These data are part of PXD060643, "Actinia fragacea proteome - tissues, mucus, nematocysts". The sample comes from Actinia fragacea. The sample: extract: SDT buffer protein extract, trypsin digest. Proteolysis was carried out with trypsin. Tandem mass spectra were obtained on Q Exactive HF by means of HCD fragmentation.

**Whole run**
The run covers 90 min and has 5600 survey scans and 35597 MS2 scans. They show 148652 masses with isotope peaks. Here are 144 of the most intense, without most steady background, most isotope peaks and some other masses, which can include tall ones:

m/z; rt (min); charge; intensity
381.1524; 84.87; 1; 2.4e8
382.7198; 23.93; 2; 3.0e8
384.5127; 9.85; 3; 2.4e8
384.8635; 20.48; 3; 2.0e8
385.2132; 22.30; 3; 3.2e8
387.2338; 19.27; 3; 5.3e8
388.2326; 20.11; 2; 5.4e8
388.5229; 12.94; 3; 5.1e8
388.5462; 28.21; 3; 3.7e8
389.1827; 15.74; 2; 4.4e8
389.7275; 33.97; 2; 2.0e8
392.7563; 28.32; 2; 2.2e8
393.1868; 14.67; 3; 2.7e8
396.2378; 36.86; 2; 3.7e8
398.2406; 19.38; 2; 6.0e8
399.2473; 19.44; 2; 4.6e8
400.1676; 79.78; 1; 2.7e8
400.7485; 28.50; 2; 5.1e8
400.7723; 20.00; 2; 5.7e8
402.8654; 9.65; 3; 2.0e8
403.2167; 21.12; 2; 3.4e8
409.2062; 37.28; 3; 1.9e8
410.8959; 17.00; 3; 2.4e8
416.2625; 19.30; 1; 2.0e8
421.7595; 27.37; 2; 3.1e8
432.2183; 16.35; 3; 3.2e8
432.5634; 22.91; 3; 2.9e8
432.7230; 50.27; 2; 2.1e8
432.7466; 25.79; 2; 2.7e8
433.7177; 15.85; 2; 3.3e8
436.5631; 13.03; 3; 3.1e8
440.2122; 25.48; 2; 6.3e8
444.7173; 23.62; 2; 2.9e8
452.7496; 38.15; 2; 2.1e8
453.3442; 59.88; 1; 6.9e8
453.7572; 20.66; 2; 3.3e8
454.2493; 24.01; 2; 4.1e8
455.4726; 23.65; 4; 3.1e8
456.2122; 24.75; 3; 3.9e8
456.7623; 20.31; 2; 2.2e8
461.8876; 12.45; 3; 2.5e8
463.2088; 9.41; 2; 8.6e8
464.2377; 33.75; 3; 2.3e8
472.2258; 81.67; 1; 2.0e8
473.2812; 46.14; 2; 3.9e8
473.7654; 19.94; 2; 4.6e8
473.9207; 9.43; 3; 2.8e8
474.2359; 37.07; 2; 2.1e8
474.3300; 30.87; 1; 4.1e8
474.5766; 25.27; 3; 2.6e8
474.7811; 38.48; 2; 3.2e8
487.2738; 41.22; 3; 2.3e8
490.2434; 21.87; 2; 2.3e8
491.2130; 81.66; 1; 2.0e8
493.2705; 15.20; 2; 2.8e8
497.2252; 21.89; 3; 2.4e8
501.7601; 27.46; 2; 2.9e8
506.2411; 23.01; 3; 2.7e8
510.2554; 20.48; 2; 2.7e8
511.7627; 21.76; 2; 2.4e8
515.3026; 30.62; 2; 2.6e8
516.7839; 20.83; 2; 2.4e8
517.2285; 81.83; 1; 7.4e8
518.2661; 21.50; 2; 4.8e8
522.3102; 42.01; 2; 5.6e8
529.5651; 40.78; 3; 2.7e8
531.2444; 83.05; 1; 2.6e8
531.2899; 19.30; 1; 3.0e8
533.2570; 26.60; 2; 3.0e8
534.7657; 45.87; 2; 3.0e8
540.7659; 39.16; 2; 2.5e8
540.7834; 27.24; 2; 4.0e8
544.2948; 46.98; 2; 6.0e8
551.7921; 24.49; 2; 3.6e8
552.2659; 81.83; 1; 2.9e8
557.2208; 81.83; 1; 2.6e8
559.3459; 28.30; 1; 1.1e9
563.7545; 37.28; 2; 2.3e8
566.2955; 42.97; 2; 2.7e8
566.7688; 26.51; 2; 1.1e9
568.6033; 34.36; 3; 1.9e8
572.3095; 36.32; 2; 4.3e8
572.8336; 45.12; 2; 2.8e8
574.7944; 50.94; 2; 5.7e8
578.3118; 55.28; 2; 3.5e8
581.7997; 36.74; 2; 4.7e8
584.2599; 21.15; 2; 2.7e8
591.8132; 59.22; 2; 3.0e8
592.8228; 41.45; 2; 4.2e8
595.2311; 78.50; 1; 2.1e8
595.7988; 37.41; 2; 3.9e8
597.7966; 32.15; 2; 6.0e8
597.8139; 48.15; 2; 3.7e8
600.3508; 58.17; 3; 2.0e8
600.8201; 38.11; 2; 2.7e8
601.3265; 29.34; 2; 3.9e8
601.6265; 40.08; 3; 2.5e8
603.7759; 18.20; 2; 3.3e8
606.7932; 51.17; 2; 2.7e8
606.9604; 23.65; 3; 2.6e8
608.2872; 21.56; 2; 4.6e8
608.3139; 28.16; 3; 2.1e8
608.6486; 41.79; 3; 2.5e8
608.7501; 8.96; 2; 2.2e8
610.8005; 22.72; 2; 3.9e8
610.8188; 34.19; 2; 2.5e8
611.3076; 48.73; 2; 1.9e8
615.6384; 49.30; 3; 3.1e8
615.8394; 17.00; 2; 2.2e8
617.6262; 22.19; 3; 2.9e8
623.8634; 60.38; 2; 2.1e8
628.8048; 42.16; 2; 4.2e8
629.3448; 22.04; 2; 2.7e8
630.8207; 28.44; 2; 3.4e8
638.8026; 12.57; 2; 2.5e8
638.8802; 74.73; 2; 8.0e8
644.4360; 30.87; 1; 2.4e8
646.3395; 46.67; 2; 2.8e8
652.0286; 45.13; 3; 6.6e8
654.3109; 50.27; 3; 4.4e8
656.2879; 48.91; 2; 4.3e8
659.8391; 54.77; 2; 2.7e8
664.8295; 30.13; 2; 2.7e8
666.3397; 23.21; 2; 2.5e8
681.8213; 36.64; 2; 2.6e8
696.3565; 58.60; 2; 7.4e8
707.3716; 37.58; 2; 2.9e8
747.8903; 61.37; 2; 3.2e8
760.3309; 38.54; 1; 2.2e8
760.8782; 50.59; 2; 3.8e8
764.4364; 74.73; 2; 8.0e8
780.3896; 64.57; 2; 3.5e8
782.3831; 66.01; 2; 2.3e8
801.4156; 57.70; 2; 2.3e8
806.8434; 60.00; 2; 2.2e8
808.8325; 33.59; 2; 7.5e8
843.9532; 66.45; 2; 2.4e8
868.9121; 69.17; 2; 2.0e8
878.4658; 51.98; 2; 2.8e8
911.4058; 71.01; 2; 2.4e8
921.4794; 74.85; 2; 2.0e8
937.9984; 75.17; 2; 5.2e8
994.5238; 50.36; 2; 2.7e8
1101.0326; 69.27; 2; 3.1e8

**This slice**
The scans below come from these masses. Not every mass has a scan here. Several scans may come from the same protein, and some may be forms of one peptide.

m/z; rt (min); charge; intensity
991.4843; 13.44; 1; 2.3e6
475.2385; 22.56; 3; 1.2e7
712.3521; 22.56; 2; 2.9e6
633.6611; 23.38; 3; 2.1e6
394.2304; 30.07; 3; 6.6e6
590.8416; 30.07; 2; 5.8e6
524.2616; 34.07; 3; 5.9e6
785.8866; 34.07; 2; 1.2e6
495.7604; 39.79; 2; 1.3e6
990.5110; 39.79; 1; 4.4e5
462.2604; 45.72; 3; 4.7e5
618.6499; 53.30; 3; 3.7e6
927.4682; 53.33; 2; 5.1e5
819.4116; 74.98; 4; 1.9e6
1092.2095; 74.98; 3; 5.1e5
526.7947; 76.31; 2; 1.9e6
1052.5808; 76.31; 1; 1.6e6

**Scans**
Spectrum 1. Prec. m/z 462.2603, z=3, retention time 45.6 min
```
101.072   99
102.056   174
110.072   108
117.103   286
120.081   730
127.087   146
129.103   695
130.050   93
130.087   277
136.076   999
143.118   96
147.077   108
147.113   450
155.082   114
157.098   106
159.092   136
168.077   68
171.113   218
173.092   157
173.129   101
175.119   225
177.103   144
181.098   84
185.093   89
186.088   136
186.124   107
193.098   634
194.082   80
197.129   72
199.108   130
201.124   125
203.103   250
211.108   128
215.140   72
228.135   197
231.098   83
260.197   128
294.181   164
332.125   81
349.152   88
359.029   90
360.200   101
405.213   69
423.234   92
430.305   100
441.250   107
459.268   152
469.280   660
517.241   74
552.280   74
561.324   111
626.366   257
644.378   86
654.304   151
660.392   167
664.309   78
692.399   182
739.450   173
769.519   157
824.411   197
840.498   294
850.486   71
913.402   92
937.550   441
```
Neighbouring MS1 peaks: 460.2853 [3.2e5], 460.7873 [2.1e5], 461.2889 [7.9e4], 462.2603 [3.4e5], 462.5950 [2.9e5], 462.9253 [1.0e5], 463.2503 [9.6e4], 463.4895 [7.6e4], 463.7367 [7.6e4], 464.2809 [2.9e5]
Candidates: {"VQGYPTIK[+57.0215]FFK": "highly likely, 90%"}
Protein: Protein disulfide-isomerase (LOC116295368, A0A6P8I2E5, Actinia tenebrosa)
Ions assigned:
imm(Q) 101.072
imm(F) 120.081
y1-H2O 129.103
y1-NH3 130.087
imm(Y) 136.076
y1 147.113
internal-PT-CO 171.113
internal-PT-H2O 181.098
internal-QG 186.088
internal-TI-H2O 197.129
internal-PT 199.108
b2-NH3 211.108
internal-TI 215.140
b2 228.135
y2 294.181
internal-QGY 349.152
y3 441.250
y7²⁺ 469.280
y4 626.366
internal-PTIK[+57.0215]F 644.378
y5 739.450
y6 840.498
y7 937.550

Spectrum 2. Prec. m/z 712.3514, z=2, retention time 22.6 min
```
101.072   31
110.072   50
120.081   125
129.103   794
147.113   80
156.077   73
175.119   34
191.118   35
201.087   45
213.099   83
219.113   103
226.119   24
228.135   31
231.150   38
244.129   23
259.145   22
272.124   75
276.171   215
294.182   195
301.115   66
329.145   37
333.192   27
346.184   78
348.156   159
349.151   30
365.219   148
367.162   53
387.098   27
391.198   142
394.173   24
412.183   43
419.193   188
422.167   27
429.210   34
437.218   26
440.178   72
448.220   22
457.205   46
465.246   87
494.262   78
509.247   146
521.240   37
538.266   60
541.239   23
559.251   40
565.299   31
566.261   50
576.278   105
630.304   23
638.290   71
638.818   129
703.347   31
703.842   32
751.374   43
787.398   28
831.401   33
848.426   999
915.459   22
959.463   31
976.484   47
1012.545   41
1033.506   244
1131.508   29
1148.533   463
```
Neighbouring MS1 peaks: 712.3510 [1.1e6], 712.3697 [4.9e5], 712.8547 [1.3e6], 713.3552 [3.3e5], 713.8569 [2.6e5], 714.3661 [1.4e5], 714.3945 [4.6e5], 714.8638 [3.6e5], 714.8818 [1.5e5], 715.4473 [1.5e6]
Candidates: {"FKDGQPLEYGGGR": "almost certain, 99%"}
Protein: Protein disulfide-isomerase (LOC116295368, A0A6P8I2E5, Actinia tenebrosa)
Ions assigned:
imm(Q) 101.072
imm(F) 120.081
y1 175.119
internal-QP 226.119
internal-KD 244.129
b2-NH3 259.145
b2 276.171
internal-DGQ 301.115
y4 346.184
b3 391.198
internal-KDGQ 429.210
b4 448.220
y5 509.247
b5-NH3 559.251
y11-NH3²⁺ 566.261
b5 576.278
y12-NH3²⁺ 630.304
y6 638.290
y12²⁺ 638.818
p-H2O²⁺ 703.347
p-NH3²⁺ 703.842
y7 751.374
y8-NH3 831.401
y8 848.426
b8 915.459
y9-NH3 959.463
y9 976.484
y10 1033.506
y11-NH3 1131.508
y11 1148.533

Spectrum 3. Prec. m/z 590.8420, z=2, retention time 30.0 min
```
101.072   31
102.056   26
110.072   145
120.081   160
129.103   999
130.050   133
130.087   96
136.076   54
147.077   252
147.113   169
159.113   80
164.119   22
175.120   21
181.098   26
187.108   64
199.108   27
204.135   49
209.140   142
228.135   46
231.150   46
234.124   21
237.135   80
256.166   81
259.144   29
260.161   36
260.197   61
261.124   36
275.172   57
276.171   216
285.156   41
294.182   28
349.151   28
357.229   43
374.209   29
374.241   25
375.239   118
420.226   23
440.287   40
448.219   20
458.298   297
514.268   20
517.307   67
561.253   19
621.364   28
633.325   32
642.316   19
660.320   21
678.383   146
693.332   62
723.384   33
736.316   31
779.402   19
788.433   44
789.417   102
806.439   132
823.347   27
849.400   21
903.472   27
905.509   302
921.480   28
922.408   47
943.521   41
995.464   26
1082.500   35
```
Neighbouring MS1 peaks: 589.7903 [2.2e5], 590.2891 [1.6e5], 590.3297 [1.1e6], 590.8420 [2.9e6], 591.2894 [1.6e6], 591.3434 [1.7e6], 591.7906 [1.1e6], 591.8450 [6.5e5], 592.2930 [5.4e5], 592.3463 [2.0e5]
Candidates: {"FKVQGYPTIK": "almost certain, 99%"}
Protein: Protein disulfide-isomerase (LOC116295368, A0A6P8I2E5, Actinia tenebrosa)
Ions assigned:
imm(Q) 101.072
imm(F) 120.081
y1-H2O 129.103
y1-NH3 130.087
imm(Y) 136.076
y1 147.113
internal-PT-H2O 181.098
internal-PT 199.108
internal-VQ 228.135
b2-NH3 259.144
y2 260.197
internal-YP 261.124
b2 276.171
internal-VQG 285.156
internal-QGY 349.151
b3-H2O 357.229
b3 375.239
y4-H2O 440.287
internal-VQGY 448.219
y4 458.298
y9²⁺ 517.307
y5 621.364
y6 678.383
b6 723.384
y7-H2O 788.433
y7-NH3 789.417
y7 806.439
b8-H2O 903.472
y8 905.509
b8 921.480

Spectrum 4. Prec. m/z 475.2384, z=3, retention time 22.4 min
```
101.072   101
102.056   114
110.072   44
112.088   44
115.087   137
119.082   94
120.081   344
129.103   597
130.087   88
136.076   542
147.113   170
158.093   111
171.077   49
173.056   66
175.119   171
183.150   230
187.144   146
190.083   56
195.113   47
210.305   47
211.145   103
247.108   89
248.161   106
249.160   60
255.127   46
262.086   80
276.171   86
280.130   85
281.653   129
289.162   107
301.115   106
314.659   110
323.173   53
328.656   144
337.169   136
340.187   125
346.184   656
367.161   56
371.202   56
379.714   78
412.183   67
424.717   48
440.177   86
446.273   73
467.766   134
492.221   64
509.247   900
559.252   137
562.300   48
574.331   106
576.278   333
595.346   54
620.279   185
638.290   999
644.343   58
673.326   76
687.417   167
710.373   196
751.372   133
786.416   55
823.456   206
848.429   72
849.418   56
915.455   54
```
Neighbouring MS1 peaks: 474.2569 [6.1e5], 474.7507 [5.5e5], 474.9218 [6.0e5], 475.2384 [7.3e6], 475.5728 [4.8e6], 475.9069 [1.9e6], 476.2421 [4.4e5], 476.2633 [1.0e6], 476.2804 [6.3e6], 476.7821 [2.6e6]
The same neutral mass as scan 2, at another charge and at about the same time. Recurring here: that scan's b5, b8, y1, y4, y5, y6, y7 and y8.
Candidates: {"FKDGQPLEYGGGR": "almost certain, 98%"}
Protein: Protein disulfide-isomerase (LOC116295368, A0A6P8I2E5, Actinia tenebrosa)
Ions assigned:
imm(Q) 101.072
imm(E) 102.056
imm(R-NH3) 112.088
imm(F) 120.081
imm(Y) 136.076
y1-NH3 158.093
internal-DG 173.056
y1 175.119
internal-PL-CO 183.150
internal-PL 211.145
y5²⁺ 255.127
b2 276.171
b5-NH3²⁺ 280.130
y3 289.162
internal-DGQ 301.115
b6-NH3²⁺ 328.656
b6²⁺ 337.169
internal-PLE 340.187
y4 346.184
y8²⁺ 424.717
y5-NH3 492.221
y5 509.247
b5-NH3 559.252
b5 576.278
y6-H2O 620.279
y6 638.290
b6 673.326
y7 751.372
b7 786.416
y8 848.429
b8 915.455

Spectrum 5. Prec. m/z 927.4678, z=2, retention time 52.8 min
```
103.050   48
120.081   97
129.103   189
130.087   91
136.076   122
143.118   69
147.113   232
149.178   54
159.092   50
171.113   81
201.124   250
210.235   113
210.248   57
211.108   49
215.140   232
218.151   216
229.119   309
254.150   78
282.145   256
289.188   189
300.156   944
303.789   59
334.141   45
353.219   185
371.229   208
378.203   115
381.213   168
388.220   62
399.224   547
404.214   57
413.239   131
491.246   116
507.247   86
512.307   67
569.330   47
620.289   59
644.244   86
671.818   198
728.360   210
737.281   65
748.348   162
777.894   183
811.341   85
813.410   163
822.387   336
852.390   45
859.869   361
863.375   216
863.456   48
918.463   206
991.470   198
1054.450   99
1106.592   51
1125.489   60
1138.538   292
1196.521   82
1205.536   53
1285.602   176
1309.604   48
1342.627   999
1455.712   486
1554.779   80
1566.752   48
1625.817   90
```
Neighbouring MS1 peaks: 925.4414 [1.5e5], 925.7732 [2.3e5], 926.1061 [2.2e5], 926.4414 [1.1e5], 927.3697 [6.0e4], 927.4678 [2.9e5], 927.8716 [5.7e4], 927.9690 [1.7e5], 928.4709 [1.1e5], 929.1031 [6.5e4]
Candidates: {"EVAVIGFFKDQESDAAK": "almost certain, 99%"}
Protein: Protein disulfide-isomerase (LOC116295368, A0A6P8I2E5, Actinia tenebrosa)
Ions assigned:
imm(F) 120.081
y1-H2O 129.103
y1-NH3 130.087
internal-VA-CO 143.118
y1 147.113
internal-VA 171.113
a2 201.124
b2-H2O 211.108
y2 218.151
b2 229.119
b3-H2O 282.145
y3 289.188
b3 300.156
a4 371.229
b4-H2O 381.213
b4 399.224
y4 404.214
y5 491.246
b5 512.307
b6 569.330
y6 620.289
y12²⁺ 671.818
y13²⁺ 728.360
y7 748.348
y14²⁺ 777.894
y15²⁺ 813.410
y8 863.375
p-H2O²⁺ 918.463
y9 991.470
b10 1106.592
y10 1138.538
y11 1285.602
y12 1342.627
y13 1455.712
y14 1554.779
y15 1625.817

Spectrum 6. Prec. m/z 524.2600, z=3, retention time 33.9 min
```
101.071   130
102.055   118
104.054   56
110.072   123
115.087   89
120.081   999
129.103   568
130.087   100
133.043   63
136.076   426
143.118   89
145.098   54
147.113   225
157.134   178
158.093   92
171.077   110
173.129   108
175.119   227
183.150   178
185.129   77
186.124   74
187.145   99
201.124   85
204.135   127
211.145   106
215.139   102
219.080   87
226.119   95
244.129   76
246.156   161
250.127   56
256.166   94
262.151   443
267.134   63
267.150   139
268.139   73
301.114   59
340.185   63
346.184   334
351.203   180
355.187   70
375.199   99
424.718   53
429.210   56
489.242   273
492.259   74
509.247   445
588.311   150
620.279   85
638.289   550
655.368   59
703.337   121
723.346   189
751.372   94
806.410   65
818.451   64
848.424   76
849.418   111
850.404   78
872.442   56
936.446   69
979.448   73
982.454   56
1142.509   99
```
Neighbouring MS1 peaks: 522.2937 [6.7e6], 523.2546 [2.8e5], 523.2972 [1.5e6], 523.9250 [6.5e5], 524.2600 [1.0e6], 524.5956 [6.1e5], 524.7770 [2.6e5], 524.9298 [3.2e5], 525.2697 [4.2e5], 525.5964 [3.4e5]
Against scan 4, this peptide measures about 147.06 Da heavier. The peaks in common include scan 4's y1, y4, y5, y6, y7, y8 and y8²⁺. Shifted by that mass: that scan's b5 to 723.346 (b6 here).
Candidates: {"FFKDGQPLEYGGGR": "highly likely, 90%"}
Protein: Protein disulfide-isomerase (LOC116295368, A0A6P8I2E5, Actinia tenebrosa)
Ions assigned:
imm(Q) 101.071
imm(E) 102.055
imm(F) 120.081
imm(Y) 136.076
y1-NH3 158.093
y1 175.119
a2 267.150
internal-DGQ 301.114
internal-PLE 340.185
y4 346.184
y8²⁺ 424.718
internal-KDGQ 429.210
y5 509.247
y6-H2O 620.279
y6 638.289
b6 723.346
y7 751.372
y8 848.424

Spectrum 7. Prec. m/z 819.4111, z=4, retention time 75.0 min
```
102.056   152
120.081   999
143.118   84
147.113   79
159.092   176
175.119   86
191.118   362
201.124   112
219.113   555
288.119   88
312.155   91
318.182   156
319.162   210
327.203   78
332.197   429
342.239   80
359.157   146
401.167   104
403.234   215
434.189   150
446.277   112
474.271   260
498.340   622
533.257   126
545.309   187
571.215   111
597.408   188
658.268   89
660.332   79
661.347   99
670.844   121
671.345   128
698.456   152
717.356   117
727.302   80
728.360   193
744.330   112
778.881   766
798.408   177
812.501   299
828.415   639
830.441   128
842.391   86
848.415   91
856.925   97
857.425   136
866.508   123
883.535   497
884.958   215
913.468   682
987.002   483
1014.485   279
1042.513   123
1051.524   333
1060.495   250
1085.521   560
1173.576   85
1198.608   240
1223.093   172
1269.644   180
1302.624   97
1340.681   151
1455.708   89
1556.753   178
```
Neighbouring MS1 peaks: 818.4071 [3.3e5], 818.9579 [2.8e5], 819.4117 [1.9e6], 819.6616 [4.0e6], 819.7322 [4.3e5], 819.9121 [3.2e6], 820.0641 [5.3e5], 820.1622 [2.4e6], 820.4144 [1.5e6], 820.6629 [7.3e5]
Candidates: {"AFLAAADGIDDIEFGLVTDAAIASEHKVDGDK": "almost certain, 99%"}
Protein: Protein disulfide-isomerase (LOC116295368, A0A6P8I2E5, Actinia tenebrosa)
Ions assigned:
imm(E) 102.056
imm(F) 120.081
y1 147.113
a2 191.118
internal-VT 201.124
b2 219.113
internal-TDA 288.119
internal-FGL 318.182
y3 319.162
internal-LAAA 327.203
b3 332.197
internal-TDAA 359.157
internal-DGID 401.167
b4 403.234
y4 434.189
a5 446.277
b5 474.271
y5 533.257
b6 545.309
b7 660.332
y6 661.347
y13²⁺ 670.844
y13²⁺ iso1 671.345
b8 717.356
y14²⁺ 728.360
y15²⁺ 778.881
y7 798.408
y16²⁺ 828.415
b9 830.441
y17²⁺ 884.958
y18²⁺ 913.468
y19²⁺ 987.002
y9 1014.485
y20-H2O²⁺ 1042.513
y20²⁺ 1051.524
b11 1060.495
y10 1085.521
b12 1173.576
y11 1198.608
y23²⁺ 1223.093
y12 1269.644
b13 1302.624
y13 1340.681
y14 1455.708
y15 1556.753

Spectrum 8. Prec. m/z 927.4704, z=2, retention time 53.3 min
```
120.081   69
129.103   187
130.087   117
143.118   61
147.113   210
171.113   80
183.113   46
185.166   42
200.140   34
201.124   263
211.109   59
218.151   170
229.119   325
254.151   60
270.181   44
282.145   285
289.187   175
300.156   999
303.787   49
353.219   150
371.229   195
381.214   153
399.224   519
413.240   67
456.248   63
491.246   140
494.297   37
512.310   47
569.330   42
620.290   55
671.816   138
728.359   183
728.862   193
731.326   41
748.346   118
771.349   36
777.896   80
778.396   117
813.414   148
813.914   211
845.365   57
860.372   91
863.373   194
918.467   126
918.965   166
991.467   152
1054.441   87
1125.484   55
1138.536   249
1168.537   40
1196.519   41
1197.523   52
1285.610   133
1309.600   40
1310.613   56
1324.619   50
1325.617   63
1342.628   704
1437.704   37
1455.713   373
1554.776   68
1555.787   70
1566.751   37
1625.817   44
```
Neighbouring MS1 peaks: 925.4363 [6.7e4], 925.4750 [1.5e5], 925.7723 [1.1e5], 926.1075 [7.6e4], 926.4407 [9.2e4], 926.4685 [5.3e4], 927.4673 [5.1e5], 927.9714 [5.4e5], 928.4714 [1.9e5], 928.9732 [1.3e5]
The same precursor as scan 5. The peaks in common include scan 5's y12, y12²⁺, y13, y13²⁺, y14, y14²⁺, y15 and y15²⁺.
Candidates: {"EVAVIGFFKDQESDAAK": "almost certain, 99%"}
Protein: Protein disulfide-isomerase (LOC116295368, A0A6P8I2E5, Actinia tenebrosa)
Ions assigned:
imm(F) 120.081
y1-H2O 129.103
y1-NH3 130.087
internal-VA-CO 143.118
y1 147.113
internal-VA 171.113
y2-H2O 200.140
a2 201.124
b2-H2O 211.109
y2 218.151
b2 229.119
internal-VAV 270.181
b3-H2O 282.145
y3 289.187
b3 300.156
a4 371.229
b4-H2O 381.214
b4 399.224
y5 491.246
b5-H2O 494.297
b5 512.310
b6 569.330
y6 620.290
y12²⁺ 671.816
y13²⁺ 728.359
y13²⁺ iso1 728.862
y7-NH3 731.326
y7 748.346
y14²⁺ 777.896
y14²⁺ iso1 778.396
y15²⁺ 813.414
y15²⁺ iso1 813.914
y8-H2O 845.365
y8 863.373
p-H2O²⁺ 918.467
p-H2O²⁺ iso1 918.965
y9 991.467
y10 1138.536
y11 1285.610
y12-H2O 1324.619
y12-H2O iso1 1325.617
y12 1342.628
y13-H2O 1437.704
y13 1455.713
y14 1554.776
y14 iso1 1555.787
y15 1625.817

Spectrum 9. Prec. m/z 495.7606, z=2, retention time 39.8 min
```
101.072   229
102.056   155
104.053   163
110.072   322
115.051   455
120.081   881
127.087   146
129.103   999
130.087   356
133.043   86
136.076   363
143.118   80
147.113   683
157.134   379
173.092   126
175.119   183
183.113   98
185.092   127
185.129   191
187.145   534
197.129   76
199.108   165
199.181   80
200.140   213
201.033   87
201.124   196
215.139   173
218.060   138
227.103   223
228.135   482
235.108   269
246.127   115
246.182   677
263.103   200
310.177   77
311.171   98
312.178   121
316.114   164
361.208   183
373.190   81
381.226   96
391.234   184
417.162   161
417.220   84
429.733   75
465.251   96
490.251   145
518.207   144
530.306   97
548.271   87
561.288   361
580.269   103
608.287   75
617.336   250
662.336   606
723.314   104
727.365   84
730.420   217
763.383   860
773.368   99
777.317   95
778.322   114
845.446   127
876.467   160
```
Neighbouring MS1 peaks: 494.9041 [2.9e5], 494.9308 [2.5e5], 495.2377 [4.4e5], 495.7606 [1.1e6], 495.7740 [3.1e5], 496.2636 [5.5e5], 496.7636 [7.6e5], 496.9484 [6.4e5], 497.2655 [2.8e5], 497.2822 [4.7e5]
Candidates: {"[+43.0058]-ALTTAEDVK": "highly likely, 90%"}
Protein: Protein disulfide-isomerase (LOC116295368, A0A6P8I2E5, Actinia tenebrosa)
Ions assigned:
imm(E) 102.056
b1 115.051
y1-H2O 129.103
y1-NH3 130.087
y1 147.113
a2 200.140
b2 228.135
y2 246.182
b3-H2O 311.171
internal-AED 316.114
y3 361.208
y7-H2O²⁺ 373.190
internal-TAED 417.162
y8-H2O²⁺ 429.733
y4 490.251
y5 561.288
y6 662.336
y7 763.383
y8 876.467

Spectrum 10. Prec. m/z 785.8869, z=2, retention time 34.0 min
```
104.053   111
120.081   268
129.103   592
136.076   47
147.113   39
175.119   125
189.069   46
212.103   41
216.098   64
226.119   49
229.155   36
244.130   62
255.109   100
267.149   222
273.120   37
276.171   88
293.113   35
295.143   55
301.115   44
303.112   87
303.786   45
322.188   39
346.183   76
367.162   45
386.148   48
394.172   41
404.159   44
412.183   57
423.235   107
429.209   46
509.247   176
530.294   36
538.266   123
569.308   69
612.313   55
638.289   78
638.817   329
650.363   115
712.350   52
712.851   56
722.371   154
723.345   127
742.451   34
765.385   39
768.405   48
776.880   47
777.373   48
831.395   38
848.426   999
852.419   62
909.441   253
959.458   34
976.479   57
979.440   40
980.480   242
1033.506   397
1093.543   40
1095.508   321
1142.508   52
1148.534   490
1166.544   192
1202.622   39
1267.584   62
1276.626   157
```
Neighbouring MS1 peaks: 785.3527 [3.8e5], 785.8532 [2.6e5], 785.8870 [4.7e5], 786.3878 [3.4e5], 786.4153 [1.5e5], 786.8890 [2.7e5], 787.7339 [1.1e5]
Same neutral mass as scan 6, at another charge and at about the same time. Shared peaks include that scan's b6, y1, y4, y5, y6 and y8.
Candidates: {"FFKDGQPLEYGGGR": "almost certain, 99%"}
Protein: Protein disulfide-isomerase (LOC116295368, A0A6P8I2E5, Actinia tenebrosa)
Ions assigned:
imm(F) 120.081
imm(Y) 136.076
y1 175.119
internal-QP 226.119
internal-KD 244.130
a2 267.149
internal-FK 276.171
internal-EY 293.113
b2 295.143
internal-DGQ 301.115
y4 346.183
b3 423.235
internal-KDGQ 429.209
y5 509.247
b4 538.266
y6 638.289
y12²⁺ 638.817
y13²⁺ 712.350
y13²⁺ iso1 712.851
b6 723.345
p-H2O²⁺ 776.880
p-NH3²⁺ 777.373
y8-NH3 831.395
y8 848.426
y9-NH3 959.458
y9 976.479
y10 1033.506
y11 1148.534
y12 1276.626
Another precursor seems to contribute: MGNTADAGSDNITFR/2 at m/z 785.35, with b2 189.069, b3 303.112, y2 322.188, b4 404.159, y5 650.363, y6 765.385, y7 852.419, y8 909.441, y9 980.480, y10 1095.508, y11 1166.544, y12 1267.584

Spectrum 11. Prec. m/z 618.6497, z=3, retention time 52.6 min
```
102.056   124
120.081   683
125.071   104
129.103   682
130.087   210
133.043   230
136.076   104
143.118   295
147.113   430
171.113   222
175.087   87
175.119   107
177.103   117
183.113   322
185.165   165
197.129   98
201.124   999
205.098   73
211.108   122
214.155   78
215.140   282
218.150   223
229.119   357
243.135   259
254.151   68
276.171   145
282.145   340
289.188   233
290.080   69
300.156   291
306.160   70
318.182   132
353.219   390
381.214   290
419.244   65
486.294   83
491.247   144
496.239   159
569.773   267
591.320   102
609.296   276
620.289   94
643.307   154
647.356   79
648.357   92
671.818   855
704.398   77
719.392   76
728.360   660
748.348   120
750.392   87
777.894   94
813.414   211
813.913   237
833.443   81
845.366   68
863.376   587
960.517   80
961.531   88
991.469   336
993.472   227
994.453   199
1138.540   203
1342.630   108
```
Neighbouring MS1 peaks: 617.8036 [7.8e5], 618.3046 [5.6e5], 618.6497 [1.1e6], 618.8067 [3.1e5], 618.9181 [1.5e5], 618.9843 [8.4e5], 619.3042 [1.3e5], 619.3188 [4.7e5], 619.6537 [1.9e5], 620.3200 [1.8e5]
The same neutral mass as scan 8, in a different charge state. Recurring here: scan 8's y8, y9, y10, y12, y12²⁺, y13²⁺, y14²⁺ and y15²⁺.
Candidates: {"EVAVIGFFKDQESDAAK": "almost certain, 99%"}
Protein: Protein disulfide-isomerase (LOC116295368, A0A6P8I2E5, Actinia tenebrosa)
Ions assigned:
a1 102.056
imm(F) 120.081
y1-H2O 129.103
y1-NH3 130.087
internal-VA-CO 143.118
y1 147.113
internal-VA 171.113
internal-GF-CO 177.103
a2 201.124
internal-GF 205.098
b2-H2O 211.108
y2 218.150
b2 229.119
internal-FK 276.171
b3-H2O 282.145
y3 289.188
b3 300.156
internal-IGF 318.182
b4-H2O 381.214
y5 491.247
y9²⁺ 496.239
y10²⁺ 569.773
y6 620.289
y11²⁺ 643.307
y12²⁺ 671.818
y13²⁺ 728.360
y7 748.348
y14²⁺ 777.894
y15²⁺ 813.414
y15²⁺ iso1 813.913
y8-H2O 845.366
y8 863.376
y9 991.469
y10 1138.540
y12 1342.630

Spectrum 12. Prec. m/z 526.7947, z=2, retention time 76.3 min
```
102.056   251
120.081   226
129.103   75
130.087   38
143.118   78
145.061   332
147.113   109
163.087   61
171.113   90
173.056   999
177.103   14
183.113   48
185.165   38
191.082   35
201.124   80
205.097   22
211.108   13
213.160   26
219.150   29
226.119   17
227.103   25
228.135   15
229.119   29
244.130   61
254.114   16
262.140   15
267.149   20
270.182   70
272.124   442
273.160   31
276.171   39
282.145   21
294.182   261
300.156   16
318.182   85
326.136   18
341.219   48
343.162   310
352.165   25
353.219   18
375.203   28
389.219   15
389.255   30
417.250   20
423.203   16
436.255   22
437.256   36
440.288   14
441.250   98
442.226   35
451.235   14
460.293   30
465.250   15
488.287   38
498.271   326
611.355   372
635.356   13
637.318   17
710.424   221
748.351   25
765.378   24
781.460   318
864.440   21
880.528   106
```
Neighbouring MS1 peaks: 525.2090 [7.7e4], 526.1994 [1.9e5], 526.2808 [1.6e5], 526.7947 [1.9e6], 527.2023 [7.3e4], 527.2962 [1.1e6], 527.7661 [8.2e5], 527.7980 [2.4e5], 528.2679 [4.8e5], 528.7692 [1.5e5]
Candidates: {"[+43.0058]-EVAVIGFFK": "highly likely, 90%"}
Protein: Protein disulfide-isomerase (LOC116295368, A0A6P8I2E5, Actinia tenebrosa)
Ions assigned:
imm(E) 102.056
imm(F) 120.081
y1-H2O 129.103
y1-NH3 130.087
internal-VA-CO 143.118
a1 145.061
y1 147.113
internal-VA 171.113
b1 173.056
internal-GF-CO 177.103
internal-VI-CO 185.165
internal-GF 205.097
internal-VI 213.160
a2 244.130
b2-H2O 254.114
internal-VAV 270.182
b2 272.124
y2-H2O 276.171
y2 294.182
internal-IGF 318.182
internal-AVIG 341.219
b3 343.162
internal-GFF 352.165
internal-VIGF 417.250
y3 441.250
b4 442.226
internal-IGFF 465.250
y4 498.271
y5 611.355
y6 710.424
y7 781.460
y8 880.528

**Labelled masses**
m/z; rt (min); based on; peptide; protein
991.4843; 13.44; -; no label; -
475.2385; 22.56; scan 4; FKDGQPLEYGGGR; Protein disulfide-isomerase (A0A6P8I2E5)
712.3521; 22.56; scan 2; FKDGQPLEYGGGR; Protein disulfide-isomerase (A0A6P8I2E5)
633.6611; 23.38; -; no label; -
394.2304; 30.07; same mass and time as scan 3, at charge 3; FKVQGYPTIK; Protein disulfide-isomerase (A0A6P8I2E5)
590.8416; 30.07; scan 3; FKVQGYPTIK; Protein disulfide-isomerase (A0A6P8I2E5)
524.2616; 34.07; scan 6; FFKDGQPLEYGGGR; Protein disulfide-isomerase (A0A6P8I2E5)
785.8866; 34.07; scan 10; FFKDGQPLEYGGGR; Protein disulfide-isomerase (A0A6P8I2E5)
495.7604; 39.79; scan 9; [+43.0058]-ALTTAEDVK; Protein disulfide-isomerase (A0A6P8I2E5)
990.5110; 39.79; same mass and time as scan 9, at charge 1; [+43.0058]-ALTTAEDVK; Protein disulfide-isomerase (A0A6P8I2E5)
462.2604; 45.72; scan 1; VQGYPTIK[+57.0215]FFK; Protein disulfide-isomerase (A0A6P8I2E5)
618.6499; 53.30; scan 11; EVAVIGFFKDQESDAAK; Protein disulfide-isomerase (A0A6P8I2E5)
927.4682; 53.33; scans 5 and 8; EVAVIGFFKDQESDAAK; Protein disulfide-isomerase (A0A6P8I2E5)
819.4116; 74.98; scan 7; AFLAAADGIDDIEFGLVTDAAIASEHKVDGDK; Protein disulfide-isomerase (A0A6P8I2E5)
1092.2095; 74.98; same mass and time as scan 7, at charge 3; AFLAAADGIDDIEFGLVTDAAIASEHKVDGDK; Protein disulfide-isomerase (A0A6P8I2E5)
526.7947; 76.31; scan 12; [+43.0058]-EVAVIGFFK; Protein disulfide-isomerase (A0A6P8I2E5)
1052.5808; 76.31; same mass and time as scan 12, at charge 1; [+43.0058]-EVAVIGFFK; Protein disulfide-isomerase (A0A6P8I2E5)

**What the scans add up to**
- Scans 1, 2, 3, 4, 5, 6, 7, 8, 9, 10, 11 and 12: 8 peptides of Protein disulfide-isomerase (LOC116295368, A0A6P8I2E5, Actinia tenebrosa). These scans cover residues 94-117, 136-144 and 150-198 of its 517 residues.